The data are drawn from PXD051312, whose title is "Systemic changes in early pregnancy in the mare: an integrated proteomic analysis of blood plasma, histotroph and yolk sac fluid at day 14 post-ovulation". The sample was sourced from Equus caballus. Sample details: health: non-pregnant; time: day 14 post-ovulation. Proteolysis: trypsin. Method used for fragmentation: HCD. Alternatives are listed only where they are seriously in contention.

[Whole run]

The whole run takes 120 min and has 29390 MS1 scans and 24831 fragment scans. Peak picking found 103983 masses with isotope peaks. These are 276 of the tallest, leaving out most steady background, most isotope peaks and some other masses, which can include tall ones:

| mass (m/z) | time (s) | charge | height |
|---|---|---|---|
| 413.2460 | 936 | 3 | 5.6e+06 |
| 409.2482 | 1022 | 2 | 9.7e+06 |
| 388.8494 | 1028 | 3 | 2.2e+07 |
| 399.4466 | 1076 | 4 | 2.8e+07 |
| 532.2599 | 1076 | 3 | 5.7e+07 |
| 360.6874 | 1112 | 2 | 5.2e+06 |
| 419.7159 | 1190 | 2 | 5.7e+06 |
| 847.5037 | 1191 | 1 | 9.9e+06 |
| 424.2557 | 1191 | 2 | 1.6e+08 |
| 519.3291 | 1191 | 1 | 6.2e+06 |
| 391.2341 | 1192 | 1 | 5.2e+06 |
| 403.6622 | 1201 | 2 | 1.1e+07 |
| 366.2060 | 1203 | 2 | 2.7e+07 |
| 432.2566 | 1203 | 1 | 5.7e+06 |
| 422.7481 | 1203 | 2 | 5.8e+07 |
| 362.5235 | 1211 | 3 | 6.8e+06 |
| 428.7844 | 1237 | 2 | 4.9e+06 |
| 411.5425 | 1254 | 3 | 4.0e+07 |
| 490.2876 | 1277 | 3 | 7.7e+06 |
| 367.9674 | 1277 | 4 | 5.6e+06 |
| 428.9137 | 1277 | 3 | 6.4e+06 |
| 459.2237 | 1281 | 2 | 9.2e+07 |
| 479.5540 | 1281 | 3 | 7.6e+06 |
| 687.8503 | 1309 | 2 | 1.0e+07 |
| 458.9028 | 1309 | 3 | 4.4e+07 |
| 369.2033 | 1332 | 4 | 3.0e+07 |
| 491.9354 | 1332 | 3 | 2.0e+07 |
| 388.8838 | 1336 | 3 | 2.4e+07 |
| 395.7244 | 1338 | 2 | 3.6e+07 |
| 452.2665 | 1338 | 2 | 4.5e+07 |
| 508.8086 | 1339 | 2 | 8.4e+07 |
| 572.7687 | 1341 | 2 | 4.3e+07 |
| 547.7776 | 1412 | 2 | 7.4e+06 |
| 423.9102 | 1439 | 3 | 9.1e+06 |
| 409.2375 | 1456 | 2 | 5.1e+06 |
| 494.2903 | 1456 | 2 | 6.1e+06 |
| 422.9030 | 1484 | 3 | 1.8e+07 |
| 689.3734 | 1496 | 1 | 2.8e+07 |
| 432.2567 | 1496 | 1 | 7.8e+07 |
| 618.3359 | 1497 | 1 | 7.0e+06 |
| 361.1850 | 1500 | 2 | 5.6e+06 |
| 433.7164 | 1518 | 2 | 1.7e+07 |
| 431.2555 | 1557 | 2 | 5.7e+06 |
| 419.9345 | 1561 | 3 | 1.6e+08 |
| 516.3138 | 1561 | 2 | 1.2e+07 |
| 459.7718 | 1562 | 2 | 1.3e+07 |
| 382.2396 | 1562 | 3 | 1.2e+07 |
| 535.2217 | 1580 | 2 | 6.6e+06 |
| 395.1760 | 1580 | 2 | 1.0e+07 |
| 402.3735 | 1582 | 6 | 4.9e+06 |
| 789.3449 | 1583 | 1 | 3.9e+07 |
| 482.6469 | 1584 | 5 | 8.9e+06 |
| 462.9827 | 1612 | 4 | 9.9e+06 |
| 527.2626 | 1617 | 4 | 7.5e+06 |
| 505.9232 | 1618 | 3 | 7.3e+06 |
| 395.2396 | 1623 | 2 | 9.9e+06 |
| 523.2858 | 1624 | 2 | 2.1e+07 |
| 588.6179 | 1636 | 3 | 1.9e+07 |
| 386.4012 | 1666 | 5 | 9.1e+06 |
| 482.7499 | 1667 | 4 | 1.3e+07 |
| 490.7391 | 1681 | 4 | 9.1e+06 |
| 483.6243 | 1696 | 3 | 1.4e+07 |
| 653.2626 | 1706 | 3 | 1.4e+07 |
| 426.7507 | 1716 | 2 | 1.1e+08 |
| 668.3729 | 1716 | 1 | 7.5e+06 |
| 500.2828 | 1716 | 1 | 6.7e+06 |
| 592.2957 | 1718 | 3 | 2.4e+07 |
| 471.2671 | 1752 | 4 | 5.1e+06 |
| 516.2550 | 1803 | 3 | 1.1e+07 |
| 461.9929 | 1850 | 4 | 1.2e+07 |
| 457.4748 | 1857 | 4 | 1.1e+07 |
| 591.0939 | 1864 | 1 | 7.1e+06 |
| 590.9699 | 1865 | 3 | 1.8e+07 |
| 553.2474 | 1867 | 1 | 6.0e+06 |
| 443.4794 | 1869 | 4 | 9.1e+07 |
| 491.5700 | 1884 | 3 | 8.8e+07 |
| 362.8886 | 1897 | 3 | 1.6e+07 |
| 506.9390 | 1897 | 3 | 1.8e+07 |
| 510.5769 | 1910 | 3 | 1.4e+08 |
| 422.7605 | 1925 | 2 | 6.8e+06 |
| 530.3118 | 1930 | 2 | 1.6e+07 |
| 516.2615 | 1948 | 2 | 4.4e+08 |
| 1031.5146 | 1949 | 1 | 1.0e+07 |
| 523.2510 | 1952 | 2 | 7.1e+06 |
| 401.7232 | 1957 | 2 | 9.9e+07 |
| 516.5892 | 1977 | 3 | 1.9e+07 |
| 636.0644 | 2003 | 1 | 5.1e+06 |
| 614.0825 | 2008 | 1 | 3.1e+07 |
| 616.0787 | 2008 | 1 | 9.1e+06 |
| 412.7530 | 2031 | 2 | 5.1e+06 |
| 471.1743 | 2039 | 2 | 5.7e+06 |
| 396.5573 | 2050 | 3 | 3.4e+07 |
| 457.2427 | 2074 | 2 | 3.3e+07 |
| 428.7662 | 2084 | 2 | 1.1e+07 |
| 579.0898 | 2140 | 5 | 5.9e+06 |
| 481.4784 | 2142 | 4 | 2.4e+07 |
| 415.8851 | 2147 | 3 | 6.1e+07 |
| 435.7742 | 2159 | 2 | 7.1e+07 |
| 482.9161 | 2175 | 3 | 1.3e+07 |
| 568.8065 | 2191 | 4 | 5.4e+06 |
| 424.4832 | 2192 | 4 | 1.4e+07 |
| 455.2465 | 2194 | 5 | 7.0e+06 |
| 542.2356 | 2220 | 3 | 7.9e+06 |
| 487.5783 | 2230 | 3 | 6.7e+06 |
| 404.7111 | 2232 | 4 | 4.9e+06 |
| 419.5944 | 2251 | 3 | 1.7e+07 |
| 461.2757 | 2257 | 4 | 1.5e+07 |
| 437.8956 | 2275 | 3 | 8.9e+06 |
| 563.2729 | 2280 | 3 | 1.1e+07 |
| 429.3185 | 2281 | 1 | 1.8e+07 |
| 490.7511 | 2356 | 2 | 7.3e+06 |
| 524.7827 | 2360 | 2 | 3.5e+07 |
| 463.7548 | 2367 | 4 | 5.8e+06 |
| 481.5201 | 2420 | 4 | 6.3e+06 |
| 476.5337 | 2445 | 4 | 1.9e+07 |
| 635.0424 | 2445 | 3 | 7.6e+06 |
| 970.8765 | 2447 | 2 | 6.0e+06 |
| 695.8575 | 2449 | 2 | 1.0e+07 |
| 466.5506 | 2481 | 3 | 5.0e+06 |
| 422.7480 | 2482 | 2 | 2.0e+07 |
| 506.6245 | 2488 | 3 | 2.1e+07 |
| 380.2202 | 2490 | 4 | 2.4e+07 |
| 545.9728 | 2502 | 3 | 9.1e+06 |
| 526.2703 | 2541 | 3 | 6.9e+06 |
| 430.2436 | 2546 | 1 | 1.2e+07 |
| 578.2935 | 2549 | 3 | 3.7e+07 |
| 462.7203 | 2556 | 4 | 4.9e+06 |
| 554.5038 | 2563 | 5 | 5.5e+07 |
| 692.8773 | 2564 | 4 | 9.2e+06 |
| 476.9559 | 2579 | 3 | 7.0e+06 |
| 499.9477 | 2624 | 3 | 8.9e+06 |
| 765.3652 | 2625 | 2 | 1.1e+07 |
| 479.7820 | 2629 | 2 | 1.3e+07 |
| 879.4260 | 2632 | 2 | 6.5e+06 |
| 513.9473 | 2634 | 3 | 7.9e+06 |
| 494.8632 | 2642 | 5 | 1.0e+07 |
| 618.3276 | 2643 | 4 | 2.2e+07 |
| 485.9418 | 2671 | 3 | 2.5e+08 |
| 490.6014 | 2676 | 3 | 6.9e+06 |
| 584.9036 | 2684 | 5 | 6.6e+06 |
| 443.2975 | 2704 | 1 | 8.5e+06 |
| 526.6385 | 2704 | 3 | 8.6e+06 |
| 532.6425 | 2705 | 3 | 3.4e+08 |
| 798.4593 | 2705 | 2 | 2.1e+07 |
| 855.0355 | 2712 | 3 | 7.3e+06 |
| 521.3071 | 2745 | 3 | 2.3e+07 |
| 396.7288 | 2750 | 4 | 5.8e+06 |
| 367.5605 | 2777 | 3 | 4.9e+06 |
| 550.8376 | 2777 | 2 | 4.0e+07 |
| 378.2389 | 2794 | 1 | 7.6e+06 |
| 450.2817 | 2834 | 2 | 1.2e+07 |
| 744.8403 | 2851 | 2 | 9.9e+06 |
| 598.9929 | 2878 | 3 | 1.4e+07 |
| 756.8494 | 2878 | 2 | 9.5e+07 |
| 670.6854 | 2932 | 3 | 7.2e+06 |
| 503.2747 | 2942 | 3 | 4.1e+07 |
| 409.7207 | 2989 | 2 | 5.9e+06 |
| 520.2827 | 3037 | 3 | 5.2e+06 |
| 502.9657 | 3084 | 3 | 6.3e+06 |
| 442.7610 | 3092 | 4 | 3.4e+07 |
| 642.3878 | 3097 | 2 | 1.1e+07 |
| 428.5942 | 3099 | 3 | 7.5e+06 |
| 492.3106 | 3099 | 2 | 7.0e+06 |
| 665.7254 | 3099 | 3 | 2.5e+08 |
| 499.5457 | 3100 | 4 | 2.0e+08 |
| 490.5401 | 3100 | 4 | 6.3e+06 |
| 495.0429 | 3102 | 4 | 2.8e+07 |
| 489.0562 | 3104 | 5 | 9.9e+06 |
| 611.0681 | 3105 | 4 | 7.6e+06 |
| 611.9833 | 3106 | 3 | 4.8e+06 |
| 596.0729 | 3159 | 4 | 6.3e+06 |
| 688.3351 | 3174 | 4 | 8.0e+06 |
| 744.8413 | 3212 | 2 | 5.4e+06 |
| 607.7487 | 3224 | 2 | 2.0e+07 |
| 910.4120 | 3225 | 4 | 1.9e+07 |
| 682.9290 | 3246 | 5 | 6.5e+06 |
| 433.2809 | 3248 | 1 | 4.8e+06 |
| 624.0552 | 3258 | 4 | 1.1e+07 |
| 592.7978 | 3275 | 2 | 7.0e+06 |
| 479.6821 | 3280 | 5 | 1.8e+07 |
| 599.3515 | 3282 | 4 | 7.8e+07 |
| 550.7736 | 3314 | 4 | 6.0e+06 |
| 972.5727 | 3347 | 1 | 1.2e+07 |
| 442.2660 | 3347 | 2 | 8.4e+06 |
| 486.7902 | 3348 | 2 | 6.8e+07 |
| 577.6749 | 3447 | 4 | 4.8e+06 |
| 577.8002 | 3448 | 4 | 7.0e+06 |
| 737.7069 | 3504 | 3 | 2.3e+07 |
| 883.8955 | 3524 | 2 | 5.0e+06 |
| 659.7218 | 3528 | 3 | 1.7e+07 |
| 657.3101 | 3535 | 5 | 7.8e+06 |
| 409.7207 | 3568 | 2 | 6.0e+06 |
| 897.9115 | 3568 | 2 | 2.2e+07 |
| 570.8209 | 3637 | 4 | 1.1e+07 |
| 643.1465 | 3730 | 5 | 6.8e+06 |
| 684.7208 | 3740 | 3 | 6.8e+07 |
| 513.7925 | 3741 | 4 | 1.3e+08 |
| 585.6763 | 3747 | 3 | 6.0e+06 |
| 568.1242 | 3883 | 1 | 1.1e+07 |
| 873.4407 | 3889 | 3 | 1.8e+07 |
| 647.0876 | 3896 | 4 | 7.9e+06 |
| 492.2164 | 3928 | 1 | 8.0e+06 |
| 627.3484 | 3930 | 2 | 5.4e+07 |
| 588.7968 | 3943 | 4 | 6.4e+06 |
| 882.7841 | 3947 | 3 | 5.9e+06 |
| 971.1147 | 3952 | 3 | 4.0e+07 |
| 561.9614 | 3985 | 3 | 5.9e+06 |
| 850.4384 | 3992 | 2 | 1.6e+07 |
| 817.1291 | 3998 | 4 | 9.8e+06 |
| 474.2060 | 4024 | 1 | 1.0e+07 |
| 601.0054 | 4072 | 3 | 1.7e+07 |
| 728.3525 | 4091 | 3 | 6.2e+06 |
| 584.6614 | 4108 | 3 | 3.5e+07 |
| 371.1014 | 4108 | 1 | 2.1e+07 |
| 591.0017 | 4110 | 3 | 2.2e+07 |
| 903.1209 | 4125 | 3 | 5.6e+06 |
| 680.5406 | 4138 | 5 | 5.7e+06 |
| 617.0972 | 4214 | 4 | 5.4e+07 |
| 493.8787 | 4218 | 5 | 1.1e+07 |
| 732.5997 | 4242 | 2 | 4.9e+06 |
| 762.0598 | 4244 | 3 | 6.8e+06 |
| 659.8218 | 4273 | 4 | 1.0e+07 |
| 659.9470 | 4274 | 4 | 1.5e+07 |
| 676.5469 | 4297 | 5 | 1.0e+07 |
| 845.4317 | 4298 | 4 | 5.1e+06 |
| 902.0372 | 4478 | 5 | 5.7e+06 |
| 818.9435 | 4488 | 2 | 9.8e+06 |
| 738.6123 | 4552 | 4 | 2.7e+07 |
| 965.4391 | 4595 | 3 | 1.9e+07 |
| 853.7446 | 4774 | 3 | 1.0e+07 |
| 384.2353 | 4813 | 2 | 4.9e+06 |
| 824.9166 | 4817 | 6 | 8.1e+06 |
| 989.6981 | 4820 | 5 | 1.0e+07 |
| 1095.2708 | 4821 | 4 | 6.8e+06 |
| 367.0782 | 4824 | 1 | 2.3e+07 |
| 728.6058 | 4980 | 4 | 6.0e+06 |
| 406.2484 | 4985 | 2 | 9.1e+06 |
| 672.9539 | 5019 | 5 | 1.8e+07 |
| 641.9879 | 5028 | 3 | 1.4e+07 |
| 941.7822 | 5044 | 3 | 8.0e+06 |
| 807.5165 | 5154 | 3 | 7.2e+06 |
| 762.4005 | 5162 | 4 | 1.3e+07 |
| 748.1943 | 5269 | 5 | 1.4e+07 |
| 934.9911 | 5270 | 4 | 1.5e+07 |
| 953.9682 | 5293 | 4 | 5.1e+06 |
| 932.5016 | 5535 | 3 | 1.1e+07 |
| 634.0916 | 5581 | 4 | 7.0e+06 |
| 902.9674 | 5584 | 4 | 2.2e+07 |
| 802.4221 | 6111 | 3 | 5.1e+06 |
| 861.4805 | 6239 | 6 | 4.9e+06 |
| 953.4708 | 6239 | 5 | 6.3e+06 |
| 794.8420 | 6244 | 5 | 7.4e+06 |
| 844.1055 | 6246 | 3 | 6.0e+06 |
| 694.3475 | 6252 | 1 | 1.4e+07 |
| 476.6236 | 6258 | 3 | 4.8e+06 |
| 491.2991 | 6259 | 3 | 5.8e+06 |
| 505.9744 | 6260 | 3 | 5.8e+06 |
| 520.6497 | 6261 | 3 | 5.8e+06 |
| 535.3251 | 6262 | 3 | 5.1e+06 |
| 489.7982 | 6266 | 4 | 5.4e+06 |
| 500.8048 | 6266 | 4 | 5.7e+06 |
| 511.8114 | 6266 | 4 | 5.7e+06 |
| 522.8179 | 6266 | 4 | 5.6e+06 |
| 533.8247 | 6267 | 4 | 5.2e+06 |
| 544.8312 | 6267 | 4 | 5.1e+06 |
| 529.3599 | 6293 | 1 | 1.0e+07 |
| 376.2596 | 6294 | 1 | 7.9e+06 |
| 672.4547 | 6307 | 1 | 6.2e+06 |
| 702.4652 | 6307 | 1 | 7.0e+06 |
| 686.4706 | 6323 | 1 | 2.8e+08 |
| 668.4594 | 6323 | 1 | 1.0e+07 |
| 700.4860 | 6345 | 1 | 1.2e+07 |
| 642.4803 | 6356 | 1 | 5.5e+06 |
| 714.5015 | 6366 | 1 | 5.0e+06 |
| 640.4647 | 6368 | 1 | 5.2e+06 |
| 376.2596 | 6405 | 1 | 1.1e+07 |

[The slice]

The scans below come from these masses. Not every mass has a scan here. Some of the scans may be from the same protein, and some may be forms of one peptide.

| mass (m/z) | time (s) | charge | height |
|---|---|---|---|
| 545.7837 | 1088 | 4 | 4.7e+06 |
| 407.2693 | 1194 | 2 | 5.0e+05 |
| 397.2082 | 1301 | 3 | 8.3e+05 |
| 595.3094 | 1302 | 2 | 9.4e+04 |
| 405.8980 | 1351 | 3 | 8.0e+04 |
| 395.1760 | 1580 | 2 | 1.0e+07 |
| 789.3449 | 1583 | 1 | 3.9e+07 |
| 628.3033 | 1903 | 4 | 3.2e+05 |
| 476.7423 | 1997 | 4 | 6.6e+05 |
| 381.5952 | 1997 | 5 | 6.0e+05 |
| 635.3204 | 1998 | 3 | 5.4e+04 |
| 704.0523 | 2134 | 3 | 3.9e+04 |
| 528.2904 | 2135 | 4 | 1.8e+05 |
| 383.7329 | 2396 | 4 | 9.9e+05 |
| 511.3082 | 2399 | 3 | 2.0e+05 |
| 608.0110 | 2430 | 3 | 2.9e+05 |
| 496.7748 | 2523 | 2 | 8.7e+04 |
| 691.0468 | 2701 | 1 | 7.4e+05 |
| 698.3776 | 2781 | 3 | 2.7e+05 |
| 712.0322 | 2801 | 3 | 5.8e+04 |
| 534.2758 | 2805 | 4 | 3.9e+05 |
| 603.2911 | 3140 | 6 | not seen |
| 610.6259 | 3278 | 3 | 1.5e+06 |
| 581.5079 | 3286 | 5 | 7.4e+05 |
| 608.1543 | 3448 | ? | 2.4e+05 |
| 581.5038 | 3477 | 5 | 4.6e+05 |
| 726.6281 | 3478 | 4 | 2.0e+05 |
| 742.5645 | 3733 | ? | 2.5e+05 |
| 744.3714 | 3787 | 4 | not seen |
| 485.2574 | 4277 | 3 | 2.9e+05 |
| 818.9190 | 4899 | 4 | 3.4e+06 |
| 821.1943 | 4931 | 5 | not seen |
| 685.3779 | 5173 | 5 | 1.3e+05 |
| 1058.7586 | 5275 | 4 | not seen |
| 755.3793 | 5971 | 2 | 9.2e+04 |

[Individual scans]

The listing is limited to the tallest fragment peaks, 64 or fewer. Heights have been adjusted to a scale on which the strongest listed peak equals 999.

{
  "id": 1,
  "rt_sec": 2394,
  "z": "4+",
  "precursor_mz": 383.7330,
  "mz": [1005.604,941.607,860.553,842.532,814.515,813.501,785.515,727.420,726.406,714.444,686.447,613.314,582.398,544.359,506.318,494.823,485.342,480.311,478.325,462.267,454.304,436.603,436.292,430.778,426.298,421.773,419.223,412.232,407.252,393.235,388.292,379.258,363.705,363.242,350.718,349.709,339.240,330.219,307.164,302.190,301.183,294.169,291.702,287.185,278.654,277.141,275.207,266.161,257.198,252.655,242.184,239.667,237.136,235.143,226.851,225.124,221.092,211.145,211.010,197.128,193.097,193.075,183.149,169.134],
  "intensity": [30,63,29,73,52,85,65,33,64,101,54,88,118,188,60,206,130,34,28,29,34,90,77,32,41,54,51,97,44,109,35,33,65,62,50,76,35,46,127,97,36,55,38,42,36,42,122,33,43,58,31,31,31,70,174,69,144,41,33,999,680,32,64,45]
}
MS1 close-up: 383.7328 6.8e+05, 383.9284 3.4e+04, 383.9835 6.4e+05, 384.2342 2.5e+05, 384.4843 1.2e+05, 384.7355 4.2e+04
Interpretation: (-17.03)-QIGYVHRLPPLKK
Probability: 0.99
Next best: -
Source protein: Histidine-rich glycoprotein (hrg, A0A915VF08)
Peak assignments: a2 = 197.128, y8(2+) = 494.823, y9(2+) = 544.359, y4 = 485.342, y2 = 275.207, y5 = 582.398, VHR internal = 393.235, y11(3+) = 436.603, PPLK internal = 436.292, b2 = 225.124, y9(3+) = 363.242, VHRL internal = 506.318, b7(2+) = 419.223, y8(3+) = 330.219, HRL internal = 407.252, y2-H2O = 257.198, y7(2+) = 426.298, y5(2+) = 291.702, y3 = 388.292, PLK internal = 339.240

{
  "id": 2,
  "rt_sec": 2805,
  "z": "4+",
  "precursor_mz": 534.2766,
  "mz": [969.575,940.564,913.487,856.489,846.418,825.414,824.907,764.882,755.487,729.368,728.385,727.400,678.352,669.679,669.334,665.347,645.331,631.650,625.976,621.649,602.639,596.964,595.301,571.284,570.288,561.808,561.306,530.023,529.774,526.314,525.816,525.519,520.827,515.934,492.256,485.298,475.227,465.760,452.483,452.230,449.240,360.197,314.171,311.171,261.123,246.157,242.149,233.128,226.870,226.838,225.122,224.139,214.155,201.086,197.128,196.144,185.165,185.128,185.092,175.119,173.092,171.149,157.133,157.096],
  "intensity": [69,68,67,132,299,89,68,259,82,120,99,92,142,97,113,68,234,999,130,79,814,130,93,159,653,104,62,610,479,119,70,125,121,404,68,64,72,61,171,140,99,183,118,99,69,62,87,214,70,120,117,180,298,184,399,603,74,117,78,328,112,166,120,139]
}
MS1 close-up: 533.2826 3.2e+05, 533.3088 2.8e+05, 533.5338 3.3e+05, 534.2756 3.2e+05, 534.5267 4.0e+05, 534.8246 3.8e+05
Interpretation: QLSPYAERMQSVLRDNAR
Probability: 0.98
Next best: -
Source protein: Apolipoprotein A-IV (APOA4, F6RZ27)
Peak assignments: y16(3+) = 631.650, y15(3+) = 602.639, y14(3+) = 570.288, p-NH3(4+) = 530.023, p-H2O(4+) = 529.774, y13(3+) = 515.934, y1 = 175.119, y14-NH3(2+) = 846.418, a2 = 214.155, y13-NH3(2+) = 764.882, PY-CO internal = 233.128, AE internal = 201.086, y3 = 360.197, b2-H2O = 224.139, y15(4+) iso1 = 452.483, b5-H2O = 571.284, y15(4+) = 452.230, SP-CO internal = 157.096, y12-NH3(2+) = 729.368, b2-NH3 = 225.122, y17(3+) = 669.334, AE-CO internal = 173.092, b3-H2O = 311.171, y11(3+) = 449.240, y10(2+) = 595.301, b2 = 242.149, SP internal = 185.092, y4 = 475.227, PY internal = 261.123, y12(3+) = 492.256, y8-NH3 = 913.487, y2 = 246.157, y8(2+) = 465.760

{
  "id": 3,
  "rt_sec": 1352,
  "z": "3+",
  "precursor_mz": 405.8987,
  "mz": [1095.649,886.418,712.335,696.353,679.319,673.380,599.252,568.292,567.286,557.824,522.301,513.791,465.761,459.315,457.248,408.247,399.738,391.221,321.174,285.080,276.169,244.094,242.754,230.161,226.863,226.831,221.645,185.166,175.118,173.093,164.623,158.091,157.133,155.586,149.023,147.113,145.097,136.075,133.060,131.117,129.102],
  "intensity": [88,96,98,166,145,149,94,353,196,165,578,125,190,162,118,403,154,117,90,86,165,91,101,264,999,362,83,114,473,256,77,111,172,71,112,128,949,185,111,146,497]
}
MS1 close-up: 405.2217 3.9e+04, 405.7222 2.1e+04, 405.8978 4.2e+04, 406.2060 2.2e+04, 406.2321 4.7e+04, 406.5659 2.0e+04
Interpretation: TALDQIN(+0.98)KRR
Probability: 0.95
Next best: -
Source protein: Histidine-rich glycoprotein (hrg, A0A915VF08)
Peak assignments: a2 = 145.097, y8(2+) = 522.301, y1 = 175.118, y6(2+) = 408.247, y3(2+) = 230.161, b2 = 173.093, y7(2+) = 465.761, y9(2+) = 557.824, y3 = 459.315, y6-NH3(2+) = 399.738, y8-NH3(2+) = 513.791, y7-NH3(2+) = 457.248, y1-NH3 = 158.091, DQ internal = 244.094, y3-NH3(2+) = 221.645

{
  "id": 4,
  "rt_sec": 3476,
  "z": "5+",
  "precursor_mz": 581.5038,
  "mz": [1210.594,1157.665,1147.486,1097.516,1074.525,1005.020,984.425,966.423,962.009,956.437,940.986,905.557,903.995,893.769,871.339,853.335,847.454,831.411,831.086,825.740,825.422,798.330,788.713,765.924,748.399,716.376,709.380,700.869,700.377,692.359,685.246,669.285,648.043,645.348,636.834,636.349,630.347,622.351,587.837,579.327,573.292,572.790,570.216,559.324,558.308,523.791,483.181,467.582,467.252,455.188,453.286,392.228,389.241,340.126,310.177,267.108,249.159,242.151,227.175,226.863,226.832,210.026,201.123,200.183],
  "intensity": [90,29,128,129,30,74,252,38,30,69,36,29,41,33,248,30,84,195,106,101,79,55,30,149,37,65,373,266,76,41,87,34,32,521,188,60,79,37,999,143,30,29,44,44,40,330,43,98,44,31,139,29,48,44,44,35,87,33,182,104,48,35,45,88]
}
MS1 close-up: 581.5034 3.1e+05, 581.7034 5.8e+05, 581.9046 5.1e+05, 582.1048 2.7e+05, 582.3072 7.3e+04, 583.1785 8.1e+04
Interpretation: LISVDTEHSDIYLQN(+0.98)GPDRIGRLYK
Probability: 0.99
Next best: -
Source protein: Ceruloplasmin (CP, F6PQ46)
Peak assignments: y10(2+) = 587.837, y11(2+) = 645.348, y12(2+) = 709.380, y12-NH3(2+) = 700.869, y11-NH3(2+) = 636.834, b2 = 227.175, y13(2+) = 765.924, y10-NH3(2+) = 579.327, y7(2+) = 453.286, b10 = 1097.516, y21(3+) = 831.086, b11 = 1210.594, y14(2+) = 847.454, y12-H2O(2+) = 700.377, y17(2+) = 1005.020, y11-H2O(2+) = 636.349, IS internal = 201.123, HSD internal = 340.126, y9(2+) = 559.324, y2 = 310.177, DTEH internal = 483.181, y15(2+) = 903.995, EH internal = 267.108, LQ internal = 242.151, TEHS internal = 455.188, y7 = 905.557, y10(3+) = 392.228

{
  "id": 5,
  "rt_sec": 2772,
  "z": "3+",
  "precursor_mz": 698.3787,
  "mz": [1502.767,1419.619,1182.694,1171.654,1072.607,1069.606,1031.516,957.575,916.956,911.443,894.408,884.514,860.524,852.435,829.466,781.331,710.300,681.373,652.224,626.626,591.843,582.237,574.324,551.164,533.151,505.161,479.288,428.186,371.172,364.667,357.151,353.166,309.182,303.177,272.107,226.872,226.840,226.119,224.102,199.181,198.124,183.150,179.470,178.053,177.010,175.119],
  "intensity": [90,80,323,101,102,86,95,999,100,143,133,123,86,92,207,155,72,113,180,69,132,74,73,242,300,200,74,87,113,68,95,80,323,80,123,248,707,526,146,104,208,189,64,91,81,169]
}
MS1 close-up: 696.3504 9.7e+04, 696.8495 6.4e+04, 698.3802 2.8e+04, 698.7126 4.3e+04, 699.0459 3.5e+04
Interpretation: C(+39.99)KVNNQALPQPIERTITK
Probability: 0.40
Next best: -
Source protein: Immunoglobulin heavy constant mu (IGHM, A0A3Q2I9S7), if the peptide is right
Peak assignments: y8 = 957.575, y10 = 1182.694, b7-NH3 = 781.331, b8 = 911.443, b8-NH3 = 894.408, y10(2+) = 591.843, b2 = 272.107, b3 = 371.172, NNQ internal = 357.151, NNQA internal = 428.186, y7 = 860.524, b3-H2O = 353.166, y8(2+) = 479.288, b5-NH3 = 582.237, b6-NH3 = 710.300

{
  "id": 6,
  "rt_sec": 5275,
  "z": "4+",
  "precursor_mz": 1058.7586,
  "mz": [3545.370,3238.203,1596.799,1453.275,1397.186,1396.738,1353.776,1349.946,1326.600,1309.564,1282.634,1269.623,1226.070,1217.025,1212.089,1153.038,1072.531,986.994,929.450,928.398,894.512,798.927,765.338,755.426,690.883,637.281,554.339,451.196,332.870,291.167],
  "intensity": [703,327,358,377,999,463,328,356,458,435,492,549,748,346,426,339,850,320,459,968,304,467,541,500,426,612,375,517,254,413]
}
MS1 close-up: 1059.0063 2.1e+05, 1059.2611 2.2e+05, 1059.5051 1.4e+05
Interpretation: RVVRATEVPVSWESFNN(+0.98)GDC(+57.02)FILDLGNNIYQWC(+57.02)GSK
Probability: 0.50
Next best: RVVRATEVPVSWESFNNGDC(+57.02)FILDLGNNIYQWC(+57.02)GSK as its M+1 isotope (0.35); RVVRATEVPVSWESFN(+0.98)NGDC(+57.02)FILDLGNNIYQWC(+57.02)GSK (0.10)
Either deamidation, or the instrument picked a heavier isotope.
Source protein: Gelsolin (GSN, Q28372)
Peak assignments, assuming the first: b24(2+) = 1397.186, y7 = 928.398, y5 = 637.281, y6 = 765.338, y4 = 451.196, b13(2+) = 755.426, b14(2+) = 798.927, y11 = 1326.600, y11-NH3 = 1309.564, b12(2+) = 690.883, y3 = 291.167, b10(2+) = 554.339, b20(2+) = 1153.038, b17(2+) = 986.994, b8-NH3 = 894.512

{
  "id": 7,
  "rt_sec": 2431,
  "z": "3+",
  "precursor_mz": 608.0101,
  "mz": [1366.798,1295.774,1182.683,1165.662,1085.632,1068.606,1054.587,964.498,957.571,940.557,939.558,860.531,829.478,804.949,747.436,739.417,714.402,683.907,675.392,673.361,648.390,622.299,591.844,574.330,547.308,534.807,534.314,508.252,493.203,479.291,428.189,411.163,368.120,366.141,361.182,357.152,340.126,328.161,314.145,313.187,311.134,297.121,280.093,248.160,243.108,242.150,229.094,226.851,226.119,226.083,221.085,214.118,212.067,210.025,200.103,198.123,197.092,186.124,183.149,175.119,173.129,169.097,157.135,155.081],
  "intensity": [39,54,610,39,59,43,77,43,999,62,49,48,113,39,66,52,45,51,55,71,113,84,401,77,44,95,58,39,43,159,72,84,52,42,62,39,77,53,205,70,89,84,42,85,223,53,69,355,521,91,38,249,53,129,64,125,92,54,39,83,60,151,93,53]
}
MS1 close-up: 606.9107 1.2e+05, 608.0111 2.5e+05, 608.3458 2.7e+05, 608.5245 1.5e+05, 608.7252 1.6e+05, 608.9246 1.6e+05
Interpretation: VNNQALPQPIERTITK
Probability: 0.99
Next best: -
Source protein: Immunoglobulin heavy constant mu (IGHM, A0A3Q2I9S7)
Peak assignments: y8 = 957.571, y10 = 1182.683, PQ internal = 226.119, y10(2+) = 591.844, b2 = 214.118, NQ internal = 243.108, NQA internal = 314.145, y8(2+) = 479.291, PQ-CO internal = 198.123, y11(2+) = 648.390, y9-NH3(2+) = 534.807, b2-NH3 = 197.092, b3-NH3 = 311.134, y2 = 248.160, NNQA internal = 428.189, QAL internal = 313.187, NN internal = 229.094, y6 = 747.436, QA internal = 200.103, y8-NH3 = 940.557, y9 = 1085.632, y9-H2O(2+) = 534.314, y12-NH3(2+) = 675.392, y11 = 1295.774, a2 = 186.124, b3 = 328.161, y13-NH3(2+) = 739.417, y12(2+) = 683.907, y8-H2O = 939.558, y7 = 860.531, y9-NH3 = 1068.606, NNQ internal = 357.152, y12 = 1366.798, y14(2+) = 804.949, y10-NH3 = 1165.662

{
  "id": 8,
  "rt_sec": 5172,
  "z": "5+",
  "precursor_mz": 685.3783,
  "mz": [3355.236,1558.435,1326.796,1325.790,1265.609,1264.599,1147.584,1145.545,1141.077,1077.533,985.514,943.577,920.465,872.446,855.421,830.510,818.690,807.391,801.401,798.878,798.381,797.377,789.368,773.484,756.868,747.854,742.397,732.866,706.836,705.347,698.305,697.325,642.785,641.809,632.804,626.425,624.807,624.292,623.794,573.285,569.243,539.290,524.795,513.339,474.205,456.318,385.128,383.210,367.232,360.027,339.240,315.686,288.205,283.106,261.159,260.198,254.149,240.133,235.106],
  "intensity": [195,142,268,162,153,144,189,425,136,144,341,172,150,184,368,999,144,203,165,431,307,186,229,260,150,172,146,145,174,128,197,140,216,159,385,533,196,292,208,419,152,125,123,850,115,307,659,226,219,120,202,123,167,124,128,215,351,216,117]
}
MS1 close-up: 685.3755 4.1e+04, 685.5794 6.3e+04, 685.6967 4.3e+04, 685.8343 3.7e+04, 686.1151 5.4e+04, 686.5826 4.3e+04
Interpretation: KALYHQYTDGSFTTILEKPVWLGFLGPVIK as its M+1 isotope
Probability: 0.90
Next best: -
Source protein: Ceruloplasmin (CP, F6PQ46)
Peak assignments: y8 = 830.510, y5 = 513.339, y6 = 626.425, b14-NH3(2+) = 798.878, b11(2+) = 632.804, b15-NH3(2+) = 855.421, GPV internal = 254.149, b14-H2O(2+) = 798.381, y4 = 456.318, b11-NH3(2+) = 624.292, y12 iso1 = 1326.796, y7 = 773.484, PVW internal = 383.210, LGPV internal = 367.232, y2 = 260.198, b11-H2O(2+) = 623.794, b14(2+) = 807.391, b13-H2O(2+) = 747.854, y12 = 1325.790, b11 iso1 = 1265.609, b13(2+) = 756.868, b16(2+) = 920.465, b11 = 1264.599, b12-H2O(2+) = 697.325, FL internal = 261.159, SF internal = 235.106

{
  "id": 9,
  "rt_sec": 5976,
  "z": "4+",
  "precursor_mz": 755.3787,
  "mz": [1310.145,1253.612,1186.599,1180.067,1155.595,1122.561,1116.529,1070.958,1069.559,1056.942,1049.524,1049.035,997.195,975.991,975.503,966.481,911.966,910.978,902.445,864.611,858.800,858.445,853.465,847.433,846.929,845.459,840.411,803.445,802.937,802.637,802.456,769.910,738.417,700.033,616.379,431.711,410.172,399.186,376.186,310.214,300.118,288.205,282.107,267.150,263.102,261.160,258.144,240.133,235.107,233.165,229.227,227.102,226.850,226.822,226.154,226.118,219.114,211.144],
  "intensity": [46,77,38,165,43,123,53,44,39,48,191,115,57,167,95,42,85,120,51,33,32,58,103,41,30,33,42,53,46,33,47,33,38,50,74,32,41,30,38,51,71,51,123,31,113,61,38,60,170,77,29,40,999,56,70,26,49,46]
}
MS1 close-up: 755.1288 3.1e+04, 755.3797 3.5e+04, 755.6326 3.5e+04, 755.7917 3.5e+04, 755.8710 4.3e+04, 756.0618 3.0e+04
Interpretation: DSPVLFDFFEDTELYRQLADRALEK as its M+1 isotope
Probability: 0.99
Next best: -
Source protein: Histidine-rich glycoprotein (hrg, A0A915VF08)
Peak assignments: y19(2+) = 1180.067, b3-H2O = 282.107, y18(2+) = 1122.561, y15(2+) = 910.978, y17(2+) = 1049.035, y14(2+) = 853.465, y16(2+) = 975.503, y20(2+) = 1253.612, y5 = 616.379, b3 = 300.118, y13(2+) iso1 = 803.445, PVL internal = 310.214, y7 = 802.456, y13(2+) = 802.937, y21(2+) = 1310.145, y16-H2O(2+) = 966.481, FDF internal = 410.172, y2-H2O = 258.144, y12(2+) = 738.417, LFD internal = 376.186, b4 = 399.186

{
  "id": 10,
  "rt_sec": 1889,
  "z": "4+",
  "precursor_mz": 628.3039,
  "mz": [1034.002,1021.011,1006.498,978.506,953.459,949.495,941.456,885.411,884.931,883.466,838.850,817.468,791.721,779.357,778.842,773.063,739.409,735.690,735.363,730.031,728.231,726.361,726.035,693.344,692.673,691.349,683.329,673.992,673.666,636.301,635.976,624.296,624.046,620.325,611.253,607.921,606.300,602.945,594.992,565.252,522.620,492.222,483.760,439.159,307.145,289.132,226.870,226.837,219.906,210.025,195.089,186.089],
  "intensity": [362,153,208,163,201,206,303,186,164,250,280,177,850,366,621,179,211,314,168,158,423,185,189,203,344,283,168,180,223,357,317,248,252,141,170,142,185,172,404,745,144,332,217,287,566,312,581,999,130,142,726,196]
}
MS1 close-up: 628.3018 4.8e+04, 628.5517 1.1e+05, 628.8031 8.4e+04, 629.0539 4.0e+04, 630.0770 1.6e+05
Interpretation: HGEDC(+57.02)EPAVSRRPSDIVIGQC(+57.02)K
Probability: 0.90
Next best: -
Source protein: Histidine-rich glycoprotein (hrg, A0A915VF08)
Peak assignments: y21(3+) = 791.721, b15(3+) = 565.252, b2 = 195.089, y2 = 307.145, b6 = 728.231, y16(3+) = 594.992, b19(3+) = 692.673, y4 = 492.222, b17(3+) = 635.976, y2-H2O = 289.132, b4 = 439.159, y18(3+) = 691.349, b15-NH3(2+) = 838.850, p-NH3(4+) = 624.046, y16-NH3(2+) = 883.466, p-NH3(4+) iso1 = 624.296, b18(3+) = 673.666, b17(2+) = 953.459, GQ internal = 186.089, y7 = 817.468, b16(3+) = 602.945, b11-NH3(2+) = 611.253, b20(3+) = 735.363

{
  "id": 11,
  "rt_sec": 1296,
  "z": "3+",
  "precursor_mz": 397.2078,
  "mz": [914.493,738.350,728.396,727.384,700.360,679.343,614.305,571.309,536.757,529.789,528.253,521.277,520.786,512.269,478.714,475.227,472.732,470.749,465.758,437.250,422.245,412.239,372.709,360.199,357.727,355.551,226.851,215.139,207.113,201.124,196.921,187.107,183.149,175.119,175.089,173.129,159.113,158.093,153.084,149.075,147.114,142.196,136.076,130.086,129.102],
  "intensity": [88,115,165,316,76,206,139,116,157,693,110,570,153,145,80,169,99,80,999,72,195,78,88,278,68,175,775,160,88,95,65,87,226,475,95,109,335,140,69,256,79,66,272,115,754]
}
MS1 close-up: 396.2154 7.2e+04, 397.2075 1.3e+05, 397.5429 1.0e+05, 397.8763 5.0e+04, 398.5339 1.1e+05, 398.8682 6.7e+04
Relative to scan 2, this peptide measures about 944.48 Da lighter. Shared peaks include scan 2's y1, y3, y4 and y8(2+).
Interpretation: MQSVLRDNAR
Probability: 0.99
Next best: -
Source protein: Apolipoprotein A-IV (APOA4, F6RZ27)
Peak assignments: y8(2+) = 465.758, y9(2+) = 529.789, y9-NH3(2+) = 521.277, y1 = 175.119, SV-CO internal = 159.113, y6-NH3 = 727.384, y3 = 360.199, y7(2+) = 422.245, y4 = 475.227, y9-H2O(2+) = 520.786, y1-NH3 = 158.093, y5-NH3 = 614.305, b8(2+) = 472.732, y6(2+) = 372.709, SV internal = 187.107

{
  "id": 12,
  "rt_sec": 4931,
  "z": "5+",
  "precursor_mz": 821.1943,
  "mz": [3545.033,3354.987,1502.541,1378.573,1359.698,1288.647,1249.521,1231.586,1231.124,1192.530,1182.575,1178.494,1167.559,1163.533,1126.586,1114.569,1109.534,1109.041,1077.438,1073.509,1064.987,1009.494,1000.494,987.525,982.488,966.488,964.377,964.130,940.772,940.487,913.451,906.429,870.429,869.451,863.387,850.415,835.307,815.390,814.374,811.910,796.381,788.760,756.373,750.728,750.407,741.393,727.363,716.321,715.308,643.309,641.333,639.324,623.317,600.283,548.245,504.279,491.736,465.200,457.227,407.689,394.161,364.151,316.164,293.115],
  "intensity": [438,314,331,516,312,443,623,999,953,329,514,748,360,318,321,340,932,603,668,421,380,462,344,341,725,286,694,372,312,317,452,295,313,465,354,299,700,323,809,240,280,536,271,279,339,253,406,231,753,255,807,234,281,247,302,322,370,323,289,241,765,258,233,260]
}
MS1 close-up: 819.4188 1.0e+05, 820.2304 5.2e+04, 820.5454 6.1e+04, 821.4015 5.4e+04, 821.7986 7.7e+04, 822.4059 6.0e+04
Interpretation: VSN(+0.98)GAGPMVVSLVADENPFAQGALRSEDC(+57.02)FILDHGKDGK
Probability: 0.80
Next best: -
Source protein: Gelsolin (GSN, Q28372), if the peptide is right
Peak assignments: y22(2+) = 1231.124, y20(2+) iso1 = 1109.534, b9 = 814.374, y6 = 641.333, b8 = 715.308, y20(2+) = 1109.041, y21(2+) = 1182.575, y8 = 869.451, y18(2+) = 1009.494, b10 = 913.451, y19(2+) = 1073.509, y19-NH3(2+) = 1064.987, y26(3+) = 964.130, b11 = 1000.494, y5 = 504.279, y6-H2O = 623.317, b9-H2O = 796.381, y7 = 756.373, PFA internal = 316.164

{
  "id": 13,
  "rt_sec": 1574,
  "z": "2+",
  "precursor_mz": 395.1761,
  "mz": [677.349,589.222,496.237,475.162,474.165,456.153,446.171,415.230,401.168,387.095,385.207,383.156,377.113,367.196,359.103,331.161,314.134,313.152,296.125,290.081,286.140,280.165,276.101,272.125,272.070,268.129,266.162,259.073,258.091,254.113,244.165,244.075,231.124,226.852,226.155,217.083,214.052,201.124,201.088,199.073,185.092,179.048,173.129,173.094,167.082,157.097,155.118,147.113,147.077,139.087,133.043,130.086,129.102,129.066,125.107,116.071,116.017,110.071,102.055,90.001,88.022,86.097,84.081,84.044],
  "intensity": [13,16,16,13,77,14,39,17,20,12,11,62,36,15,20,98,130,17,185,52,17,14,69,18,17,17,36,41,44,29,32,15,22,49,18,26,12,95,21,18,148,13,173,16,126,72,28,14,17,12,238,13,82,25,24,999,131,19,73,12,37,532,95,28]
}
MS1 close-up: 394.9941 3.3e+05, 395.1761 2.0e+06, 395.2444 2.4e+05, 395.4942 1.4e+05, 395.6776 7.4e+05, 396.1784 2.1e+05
Interpretation: LSPSEC(+57.02)P
Probability: 0.90
Next best: -
Source protein: Ig-like domain-containing protein (A0A9L0TM00)
Peak assignments: y1 = 116.071, immonium L/I = 86.097, immonium C(cam) = 133.043, PSE-H2O internal = 296.125, a2 = 173.129, SP internal = 185.092, PSE internal = 314.134, SP-H2O internal = 167.082, b2 = 201.124, y4-H2O = 474.165, immonium E = 102.055, SP-CO internal = 157.097, y2 = 276.101, EC(+57.02) internal = 290.081, y2-H2O = 258.091, SEC(+57.02) internal = 377.113, SPS-H2O internal = 254.113, immonium E-H2O = 84.044, SE internal = 217.083, SPSE internal = 401.168, SEC(+57.02)-H2O internal = 359.103, SPS internal = 272.125, SE-H2O internal = 199.073, EC(+57.02)-H2O internal = 272.070, b5-H2O = 496.237, b4-H2O = 367.196, b3-H2O = 280.165, b4 = 385.207

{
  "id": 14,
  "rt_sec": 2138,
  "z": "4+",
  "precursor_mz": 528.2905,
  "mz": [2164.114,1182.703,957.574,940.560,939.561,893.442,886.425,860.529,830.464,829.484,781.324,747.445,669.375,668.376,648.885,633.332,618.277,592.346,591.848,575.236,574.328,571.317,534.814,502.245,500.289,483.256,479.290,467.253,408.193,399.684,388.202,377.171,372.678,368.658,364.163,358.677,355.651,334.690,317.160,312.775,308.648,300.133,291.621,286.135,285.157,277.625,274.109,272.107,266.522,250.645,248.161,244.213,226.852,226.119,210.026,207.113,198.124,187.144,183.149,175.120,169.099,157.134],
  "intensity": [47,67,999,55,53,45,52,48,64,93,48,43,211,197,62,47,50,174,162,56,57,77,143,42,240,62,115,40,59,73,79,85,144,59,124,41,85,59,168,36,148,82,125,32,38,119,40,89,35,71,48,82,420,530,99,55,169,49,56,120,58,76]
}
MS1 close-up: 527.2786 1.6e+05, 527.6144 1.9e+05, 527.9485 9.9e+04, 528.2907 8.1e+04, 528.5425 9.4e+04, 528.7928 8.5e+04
Relative to scan 7, this peptide measures about 288.12 Da heavier. Recurring here: that scan's y2, y6, y7, y8, y8(2+) and y10(2+). Moved by the same mass: scan 7's b2 to 502.245 (b4 here).
Interpretation: C(+57.02)KVNNQALPQPIERTITK
Probability: 0.99
Next best: -
Source protein: Immunoglobulin heavy constant mu (IGHM, A0A3Q2I9S7)
Peak assignments: y8 = 957.574, y10(2+) iso1 = 592.346, y10(2+) = 591.848, b5(2+) = 308.648, b6(2+) = 372.678, y9-NH3(2+) = 534.814, b6-NH3(2+) = 364.163, y8(2+) = 479.290, b2-NH3 = 272.107, b5-NH3(2+) = 300.133, b3 = 388.202, b7-NH3(2+) = 399.684, b7(2+) = 408.193, y8-H2O iso1 = 940.560, y8-H2O = 939.561, y7 = 860.529, y2 = 248.161, y6 = 747.445, b4 = 502.245

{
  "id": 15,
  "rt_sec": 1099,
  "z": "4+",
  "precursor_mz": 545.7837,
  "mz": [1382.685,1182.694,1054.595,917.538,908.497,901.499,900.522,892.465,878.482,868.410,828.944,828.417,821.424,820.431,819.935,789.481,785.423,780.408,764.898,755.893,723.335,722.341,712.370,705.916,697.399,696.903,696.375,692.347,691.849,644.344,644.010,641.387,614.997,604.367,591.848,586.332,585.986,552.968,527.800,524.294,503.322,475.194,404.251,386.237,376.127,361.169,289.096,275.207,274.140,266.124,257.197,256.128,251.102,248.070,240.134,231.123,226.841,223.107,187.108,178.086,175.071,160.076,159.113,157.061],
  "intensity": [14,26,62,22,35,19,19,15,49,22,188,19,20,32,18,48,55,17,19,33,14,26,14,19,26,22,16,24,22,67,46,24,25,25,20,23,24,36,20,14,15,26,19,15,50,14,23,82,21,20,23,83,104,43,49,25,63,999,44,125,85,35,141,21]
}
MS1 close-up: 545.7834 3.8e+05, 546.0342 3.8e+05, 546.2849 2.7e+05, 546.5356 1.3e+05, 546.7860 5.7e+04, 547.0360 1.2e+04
Interpretation: SYSSVSC(+57.02)QVKHQGKTVEKK
Probability: 0.75
Next best: -
Source protein: Ig-like domain-containing protein (A0A9L0TM00), if the peptide is right
Peak assignments: a2 = 223.107, y14(2+) = 828.944, SV-CO internal = 159.113, b2 = 251.102, SS internal = 175.071, SSV-H2O internal = 256.128, y2 = 275.207, y17(3+) iso1 = 644.344, y9 = 1054.595, y13(2+) = 785.423, SC(+57.02)Q internal = 376.127, y15(2+) = 878.482, y7 = 789.481, y17(3+) = 644.010, SV internal = 187.108, SC(+57.02) internal = 248.070, y14(3+) = 552.968, y14-NH3(2+) = 820.431, y12-NH3(2+) iso1 = 697.399, VSC(+57.02)Q internal = 475.194, y10 = 1182.694, y5 = 604.367, y16(3+) = 614.997, y15(3+) = 585.986, y11(2+) = 641.387, C(+57.02)Q internal = 289.096, y2-H2O = 257.197, y8 = 917.538, y12-NH3(2+) = 696.903, SSV internal = 274.140, SS-H2O internal = 157.061, HQ internal = 266.124, y9(2+) = 527.800, y10(2+) = 591.848, y8-NH3 = 900.522, y3 = 404.251, y14-H2O(2+) = 819.935, y4 = 503.322, y3-H2O = 386.237, SSVS internal = 361.169

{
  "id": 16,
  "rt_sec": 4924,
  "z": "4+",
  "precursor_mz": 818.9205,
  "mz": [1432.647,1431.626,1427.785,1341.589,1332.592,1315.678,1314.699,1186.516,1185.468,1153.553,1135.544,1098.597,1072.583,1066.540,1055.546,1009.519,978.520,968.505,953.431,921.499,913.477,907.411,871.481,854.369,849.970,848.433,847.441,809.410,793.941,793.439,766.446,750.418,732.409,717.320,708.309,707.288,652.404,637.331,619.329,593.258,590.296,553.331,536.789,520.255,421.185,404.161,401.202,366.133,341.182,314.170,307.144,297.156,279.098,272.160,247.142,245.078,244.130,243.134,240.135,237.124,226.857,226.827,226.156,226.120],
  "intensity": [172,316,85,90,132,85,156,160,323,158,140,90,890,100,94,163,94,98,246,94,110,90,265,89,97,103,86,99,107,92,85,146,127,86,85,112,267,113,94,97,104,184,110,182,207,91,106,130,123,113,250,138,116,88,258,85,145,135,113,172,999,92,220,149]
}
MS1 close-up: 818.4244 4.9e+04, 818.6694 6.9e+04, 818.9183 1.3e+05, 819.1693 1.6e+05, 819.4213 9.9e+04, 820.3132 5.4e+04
Interpretation: VFGFC(+57.02)RADLSYDVGVSALEIPKDIVVNC(+57.02)K as its M+1 isotope
Probability: 0.99
Next best: -
Source protein: Histidine-rich glycoprotein (hrg, A0A915VF08)
Peak assignments: y9 = 1072.583, b12 = 1431.626, PKDIVV internal = 652.404, y16(2+) = 871.481, b2 = 247.142, y2 = 307.144, b8 = 953.431, y3 = 421.185, PKDIV internal = 553.331, y4 = 520.255, b10 = 1153.553, y11 = 1314.699, GVS-H2O internal = 226.120, GVS internal = 244.130, b10-H2O = 1135.544, y6 = 732.409, PKD internal = 341.182, ALE internal = 314.170, y9(2+) = 536.789, y14(2+) iso1 = 793.941, SALE internal = 401.202, b5-H2O = 593.258, y9-NH3 = 1055.546, y18(2+) = 978.520, y5 = 619.329, y14(2+) = 793.439, y3-NH3 = 404.161, SAL internal = 272.160, y7 = 847.441, y12 = 1427.785

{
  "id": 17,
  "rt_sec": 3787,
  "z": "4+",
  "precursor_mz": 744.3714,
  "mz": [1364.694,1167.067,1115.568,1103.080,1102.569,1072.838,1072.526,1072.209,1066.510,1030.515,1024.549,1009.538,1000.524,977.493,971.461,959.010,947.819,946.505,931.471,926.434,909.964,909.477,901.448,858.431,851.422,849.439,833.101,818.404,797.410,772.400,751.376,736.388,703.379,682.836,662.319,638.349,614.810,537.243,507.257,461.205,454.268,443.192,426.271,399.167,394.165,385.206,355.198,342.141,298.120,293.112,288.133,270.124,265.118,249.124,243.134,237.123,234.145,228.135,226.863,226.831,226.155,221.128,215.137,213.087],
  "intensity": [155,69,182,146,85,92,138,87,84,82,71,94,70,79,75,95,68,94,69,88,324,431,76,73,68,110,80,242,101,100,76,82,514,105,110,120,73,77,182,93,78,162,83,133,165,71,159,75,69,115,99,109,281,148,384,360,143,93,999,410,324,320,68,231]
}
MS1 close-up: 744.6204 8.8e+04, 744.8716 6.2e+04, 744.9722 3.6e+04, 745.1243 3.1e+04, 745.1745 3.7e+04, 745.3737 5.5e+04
Interpretation: ETFTYEWTVPKEVGPTYKDPVC(+57.02)LSK
Probability: 0.90
Next best: -
Source protein: Ceruloplasmin (CP, F6PQ46)
Peak assignments: y6 = 703.379, y16(2+) = 909.477, y7 = 818.404, b2-H2O = 213.087, y4 = 507.257, PKE internal = 355.198, y12 = 1364.694, y19(2+) iso1 = 1103.080, y2 = 234.145, y12(2+) = 682.836, y17(2+) = 959.010, y8 = 946.505, y18(2+) = 1009.538, b4-H2O = 461.205, y19(2+) = 1102.569, TVPK internal = 426.271, VPKE internal = 454.268, y18-H2O(2+) = 1000.524

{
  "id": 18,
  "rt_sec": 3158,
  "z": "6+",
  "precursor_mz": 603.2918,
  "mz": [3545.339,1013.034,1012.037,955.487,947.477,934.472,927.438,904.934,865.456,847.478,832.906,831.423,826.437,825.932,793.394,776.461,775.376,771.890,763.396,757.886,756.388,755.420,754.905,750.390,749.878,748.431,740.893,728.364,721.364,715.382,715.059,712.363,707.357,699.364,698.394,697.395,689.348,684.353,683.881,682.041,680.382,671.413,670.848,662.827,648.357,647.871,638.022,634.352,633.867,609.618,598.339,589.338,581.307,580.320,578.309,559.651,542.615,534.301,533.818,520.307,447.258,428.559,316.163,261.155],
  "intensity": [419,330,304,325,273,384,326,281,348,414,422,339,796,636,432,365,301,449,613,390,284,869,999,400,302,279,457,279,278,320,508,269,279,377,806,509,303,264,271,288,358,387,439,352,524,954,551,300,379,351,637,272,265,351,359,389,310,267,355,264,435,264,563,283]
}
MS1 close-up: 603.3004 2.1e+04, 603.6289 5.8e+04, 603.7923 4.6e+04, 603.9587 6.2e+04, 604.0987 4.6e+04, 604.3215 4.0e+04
Interpretation: LSVDRNRWQQGTTFTC(+57.02)GVMHEALHNHYTQK
Probability: 0.90
Next best: -
Source protein: a variant or close relative of Immunoglobulin heavy constant mu (IGHM, A0A3Q2I9S7)
Peak assignments: b13(2+) = 771.890, b11(2+) = 670.848, y14(2+) = 832.906, b9(2+) = 578.309, y7 = 927.438, y11(2+) = 689.348, b12(2+) = 721.364, b12-H2O(2+) = 712.363, b10(3+) = 428.559

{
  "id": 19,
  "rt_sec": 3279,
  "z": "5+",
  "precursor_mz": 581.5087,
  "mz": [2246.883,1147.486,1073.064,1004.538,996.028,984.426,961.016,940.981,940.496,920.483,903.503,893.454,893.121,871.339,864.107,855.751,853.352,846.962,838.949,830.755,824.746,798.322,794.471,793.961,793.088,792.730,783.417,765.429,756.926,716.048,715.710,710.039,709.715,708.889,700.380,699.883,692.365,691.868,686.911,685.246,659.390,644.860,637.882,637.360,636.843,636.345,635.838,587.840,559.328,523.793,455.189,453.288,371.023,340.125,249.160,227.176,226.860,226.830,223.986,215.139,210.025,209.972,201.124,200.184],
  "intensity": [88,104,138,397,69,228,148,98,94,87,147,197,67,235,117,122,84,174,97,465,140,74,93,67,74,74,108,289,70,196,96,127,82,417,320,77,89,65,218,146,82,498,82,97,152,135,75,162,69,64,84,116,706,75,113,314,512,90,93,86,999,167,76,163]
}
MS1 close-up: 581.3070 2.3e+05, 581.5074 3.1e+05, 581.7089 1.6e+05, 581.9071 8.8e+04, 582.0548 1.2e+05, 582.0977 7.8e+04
Interpretation: LISVDTEHSDIYLQNGPDRIGRLYK as its M+1 isotope
Probability: 0.99
Next best: -
Source protein: Ceruloplasmin (CP, F6PQ46)
Peak assignments: y11(2+) = 644.860, y21(3+) = 830.755, y12(2+) = 708.889, y17(2+) = 1004.538, y12-NH3(2+) = 700.380, b2 = 227.176, y13(2+) = 765.429, y18(3+) iso1 = 716.048, y14(2+) = 846.962, y10(2+) = 587.840, y11-NH3(2+) iso1 = 636.843, y16(2+) = 961.016, y15(2+) = 903.503, y18(2+) = 1073.064, y11-NH3(2+) = 636.345, y7(2+) = 453.288, y18(3+) = 715.710, TEHS internal = 455.189, y12-H2O(2+) = 699.883, HSD internal = 340.125, y13-NH3(2+) = 756.926, y9(2+) = 559.328, y17-NH3(2+) = 996.028

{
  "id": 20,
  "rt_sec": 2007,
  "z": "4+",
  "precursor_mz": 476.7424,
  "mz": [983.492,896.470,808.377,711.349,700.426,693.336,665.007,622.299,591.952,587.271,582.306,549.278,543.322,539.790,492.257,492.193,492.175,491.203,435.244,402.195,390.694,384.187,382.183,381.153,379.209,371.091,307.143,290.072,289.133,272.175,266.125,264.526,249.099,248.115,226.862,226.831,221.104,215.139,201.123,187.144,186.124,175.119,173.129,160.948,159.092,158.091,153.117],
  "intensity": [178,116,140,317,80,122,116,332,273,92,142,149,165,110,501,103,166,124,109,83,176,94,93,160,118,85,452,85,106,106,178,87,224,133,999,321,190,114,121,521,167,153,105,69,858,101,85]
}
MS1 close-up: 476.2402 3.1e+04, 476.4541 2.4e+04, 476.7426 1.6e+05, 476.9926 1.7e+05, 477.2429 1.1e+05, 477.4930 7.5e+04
Interpretation: IQHQDWLSGKEFKC(+57.02)K
Probability: 0.99
Next best: -
Source protein: Immunoglobulin heavy constant mu (IGHM, A0A3Q2I9S7)
Peak assignments: immonium W = 159.092, y8(2+) = 492.257, y2 = 307.143, b5 = 622.299, y5 = 711.349, y8 = 983.492, HQD internal = 381.153, y4 = 582.306, b6 = 808.377, y5-H2O = 693.336, b3 = 379.209, y7 = 896.470, y9-H2O(2+) = 539.790, y3 = 435.244, y2-H2O = 289.133

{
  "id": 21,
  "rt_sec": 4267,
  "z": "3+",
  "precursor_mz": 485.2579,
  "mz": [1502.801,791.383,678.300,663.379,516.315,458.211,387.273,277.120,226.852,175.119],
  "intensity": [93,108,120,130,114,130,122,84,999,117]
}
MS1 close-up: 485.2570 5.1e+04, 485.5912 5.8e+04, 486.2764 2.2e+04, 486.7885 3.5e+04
Interpretation: RWN(+0.98)GYLFELVR
Probability: 0.98
Next best: -
Source protein: Histidine-rich glycoprotein (hrg, A0A915VF08)
Peak assignments: b3 = 458.211, y5 = 663.379, y3 = 387.273, b5 = 678.300, y1 = 175.119, y4 = 516.315, b6 = 791.383, FE internal = 277.120

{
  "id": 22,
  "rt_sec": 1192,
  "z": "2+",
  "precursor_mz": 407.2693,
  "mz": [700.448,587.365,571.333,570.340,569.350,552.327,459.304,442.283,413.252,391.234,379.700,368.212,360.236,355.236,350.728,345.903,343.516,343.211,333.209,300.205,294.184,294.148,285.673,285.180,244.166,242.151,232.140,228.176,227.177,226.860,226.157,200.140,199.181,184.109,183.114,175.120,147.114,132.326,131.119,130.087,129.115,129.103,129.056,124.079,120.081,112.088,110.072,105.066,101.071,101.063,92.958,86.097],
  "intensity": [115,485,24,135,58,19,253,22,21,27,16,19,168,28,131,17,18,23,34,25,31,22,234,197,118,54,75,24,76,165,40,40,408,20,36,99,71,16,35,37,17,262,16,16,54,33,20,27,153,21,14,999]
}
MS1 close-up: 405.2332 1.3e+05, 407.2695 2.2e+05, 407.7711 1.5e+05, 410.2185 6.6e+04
Interpretation: LLQVKGR
Probability: 0.95
Next best: -
Source protein: Gelsolin (GSN, Q28372)
Peak assignments: immonium L/I = 86.097, y5 = 587.365, a2 = 199.181, y4 = 459.304, y5-NH3(2+) = 285.673, y3 = 360.236, immonium Q = 101.071, y5-NH3 = 570.340, y6(2+) = 350.728, y6 = 700.448, y1 = 175.120, b2 = 227.177, y2 = 232.140, LQ internal = 242.151, immonium R-NH3 = 112.088, y5(2+) = 294.184, b3 = 355.236, y3-NH3 = 343.211, y4-NH3 = 442.283, QVKG internal = 413.252, immonium R = 129.115

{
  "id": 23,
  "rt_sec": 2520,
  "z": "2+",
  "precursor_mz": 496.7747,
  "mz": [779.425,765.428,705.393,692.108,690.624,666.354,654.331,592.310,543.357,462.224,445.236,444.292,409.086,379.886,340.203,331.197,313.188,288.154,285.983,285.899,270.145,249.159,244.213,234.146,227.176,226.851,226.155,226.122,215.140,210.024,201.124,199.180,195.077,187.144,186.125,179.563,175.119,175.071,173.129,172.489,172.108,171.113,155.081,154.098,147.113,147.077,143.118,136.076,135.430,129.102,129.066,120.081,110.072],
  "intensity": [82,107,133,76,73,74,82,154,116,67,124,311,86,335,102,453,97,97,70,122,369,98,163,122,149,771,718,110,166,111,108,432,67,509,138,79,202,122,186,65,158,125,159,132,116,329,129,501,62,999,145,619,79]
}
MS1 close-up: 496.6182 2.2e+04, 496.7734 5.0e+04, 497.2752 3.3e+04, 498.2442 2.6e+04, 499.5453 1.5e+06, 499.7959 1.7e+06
Interpretation: SSLLFNPKS
Probability: 0.99
Next best: -
Source protein: Clusterin (CLU, Q29482)
Peak assignments: immonium F = 120.081, y3 = 331.197, b3-H2O = 270.145, a2 = 147.077, y5 = 592.310, y6 = 705.393, y4 = 445.236, b2 = 175.071, y2 = 234.146, y3-H2O = 313.188, b3 = 288.154

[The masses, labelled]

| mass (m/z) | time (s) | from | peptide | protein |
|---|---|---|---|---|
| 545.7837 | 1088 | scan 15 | SYSSVSC(+57.02)QVKHQGKTVEKK (uncertain) | Ig-like domain-containing protein (A0A9L0TM00), if the peptide is right |
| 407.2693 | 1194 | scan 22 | LLQVKGR | GSN |
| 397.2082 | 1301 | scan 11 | MQSVLRDNAR | APOA4 |
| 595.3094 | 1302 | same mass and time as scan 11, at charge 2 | MQSVLRDNAR | APOA4 |
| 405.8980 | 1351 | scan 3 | TALDQIN(+0.98)KRR | hrg |
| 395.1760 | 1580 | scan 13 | LSPSEC(+57.02)P | Ig-like domain-containing protein (A0A9L0TM00) |
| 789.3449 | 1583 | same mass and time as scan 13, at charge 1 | LSPSEC(+57.02)P | Ig-like domain-containing protein (A0A9L0TM00) |
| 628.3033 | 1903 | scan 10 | HGEDC(+57.02)EPAVSRRPSDIVIGQC(+57.02)K | hrg |
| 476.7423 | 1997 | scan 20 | IQHQDWLSGKEFKC(+57.02)K | IGHM |
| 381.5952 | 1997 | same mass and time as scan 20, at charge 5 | IQHQDWLSGKEFKC(+57.02)K | IGHM |
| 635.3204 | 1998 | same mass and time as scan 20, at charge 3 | IQHQDWLSGKEFKC(+57.02)K | IGHM |
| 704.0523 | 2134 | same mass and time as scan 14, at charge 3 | C(+57.02)KVNNQALPQPIERTITK | IGHM |
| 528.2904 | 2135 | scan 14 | C(+57.02)KVNNQALPQPIERTITK | IGHM |
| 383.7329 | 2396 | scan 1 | (-17.03)-QIGYVHRLPPLKK | hrg |
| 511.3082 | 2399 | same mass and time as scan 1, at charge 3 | (-17.03)-QIGYVHRLPPLKK | hrg |
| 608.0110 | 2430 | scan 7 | VNNQALPQPIERTITK | IGHM |
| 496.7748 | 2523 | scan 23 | SSLLFNPKS | CLU |
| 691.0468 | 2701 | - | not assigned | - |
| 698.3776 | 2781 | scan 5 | C(+39.99)KVNNQALPQPIERTITK (only a guess) | IGHM, if the peptide is right |
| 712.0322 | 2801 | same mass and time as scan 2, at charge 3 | QLSPYAERMQSVLRDNAR | APOA4 |
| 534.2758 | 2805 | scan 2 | QLSPYAERMQSVLRDNAR | APOA4 |
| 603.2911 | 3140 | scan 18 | LSVDRNRWQQGTTFTC(+57.02)GVMHEALHNHYTQK | a variant or close relative of IGHM |
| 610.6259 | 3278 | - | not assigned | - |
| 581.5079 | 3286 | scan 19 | LISVDTEHSDIYLQNGPDRIGRLYK as its M+1 isotope | Ceruloplasmin (F6PQ46) |
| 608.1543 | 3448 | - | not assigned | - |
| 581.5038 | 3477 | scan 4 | LISVDTEHSDIYLQN(+0.98)GPDRIGRLYK | Ceruloplasmin (F6PQ46) |
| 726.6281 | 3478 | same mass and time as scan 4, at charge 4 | LISVDTEHSDIYLQN(+0.98)GPDRIGRLYK | Ceruloplasmin (F6PQ46) |
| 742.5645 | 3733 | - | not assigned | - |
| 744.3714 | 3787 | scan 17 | ETFTYEWTVPKEVGPTYKDPVC(+57.02)LSK | Ceruloplasmin (F6PQ46) |
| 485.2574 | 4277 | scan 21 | RWN(+0.98)GYLFELVR | hrg |
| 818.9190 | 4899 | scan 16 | VFGFC(+57.02)RADLSYDVGVSALEIPKDIVVNC(+57.02)K as its M+1 isotope | hrg |
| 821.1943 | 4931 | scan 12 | VSN(+0.98)GAGPMVVSLVADENPFAQGALRSEDC(+57.02)FILDHGKDGK (uncertain) | GSN, if the peptide is right |
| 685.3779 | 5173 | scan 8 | KALYHQYTDGSFTTILEKPVWLGFLGPVIK as its M+1 isotope | Ceruloplasmin (F6PQ46) |
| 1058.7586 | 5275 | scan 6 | RVVRATEVPVSWESFNN(+0.98)GDC(+57.02)FILDLGNNIYQWC(+57.02)GSK (uncertain) | GSN |
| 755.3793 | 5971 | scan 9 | DSPVLFDFFEDTELYRQLADRALEK as its M+1 isotope | hrg |

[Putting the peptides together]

- Scans 1, 3, 9, 10, 16 and 21: 6 peptides of Histidine-rich glycoprotein (hrg, A0A915VF08). These scans cover residues 36-55, 88-109, 143-167, 217-245 and 438-450 of its 509 residues.
- Scans 2 and 11: 2 peptides of Apolipoprotein A-IV (APOA4, F6RZ27). These scans cover residues 159-176 of its 384 residues.
- Scans 4, 8, 17 and 19: 3 peptides of Ceruloplasmin (CP, F6PQ46). These scans cover residues 43-97 and 512-536 of its 1066 residues.
- Scans 6 and 22: 2 peptides of Gelsolin (GSN, Q28372). These scans cover residues 138-180 of its 731 residues. Scan 12 may belong here too.
- Scans 7, 14, 18 and 20: 4 peptides of Immunoglobulin heavy constant mu (IGHM, A0A3Q2I9S7) or of its close relatives. Scan 5 may belong here too.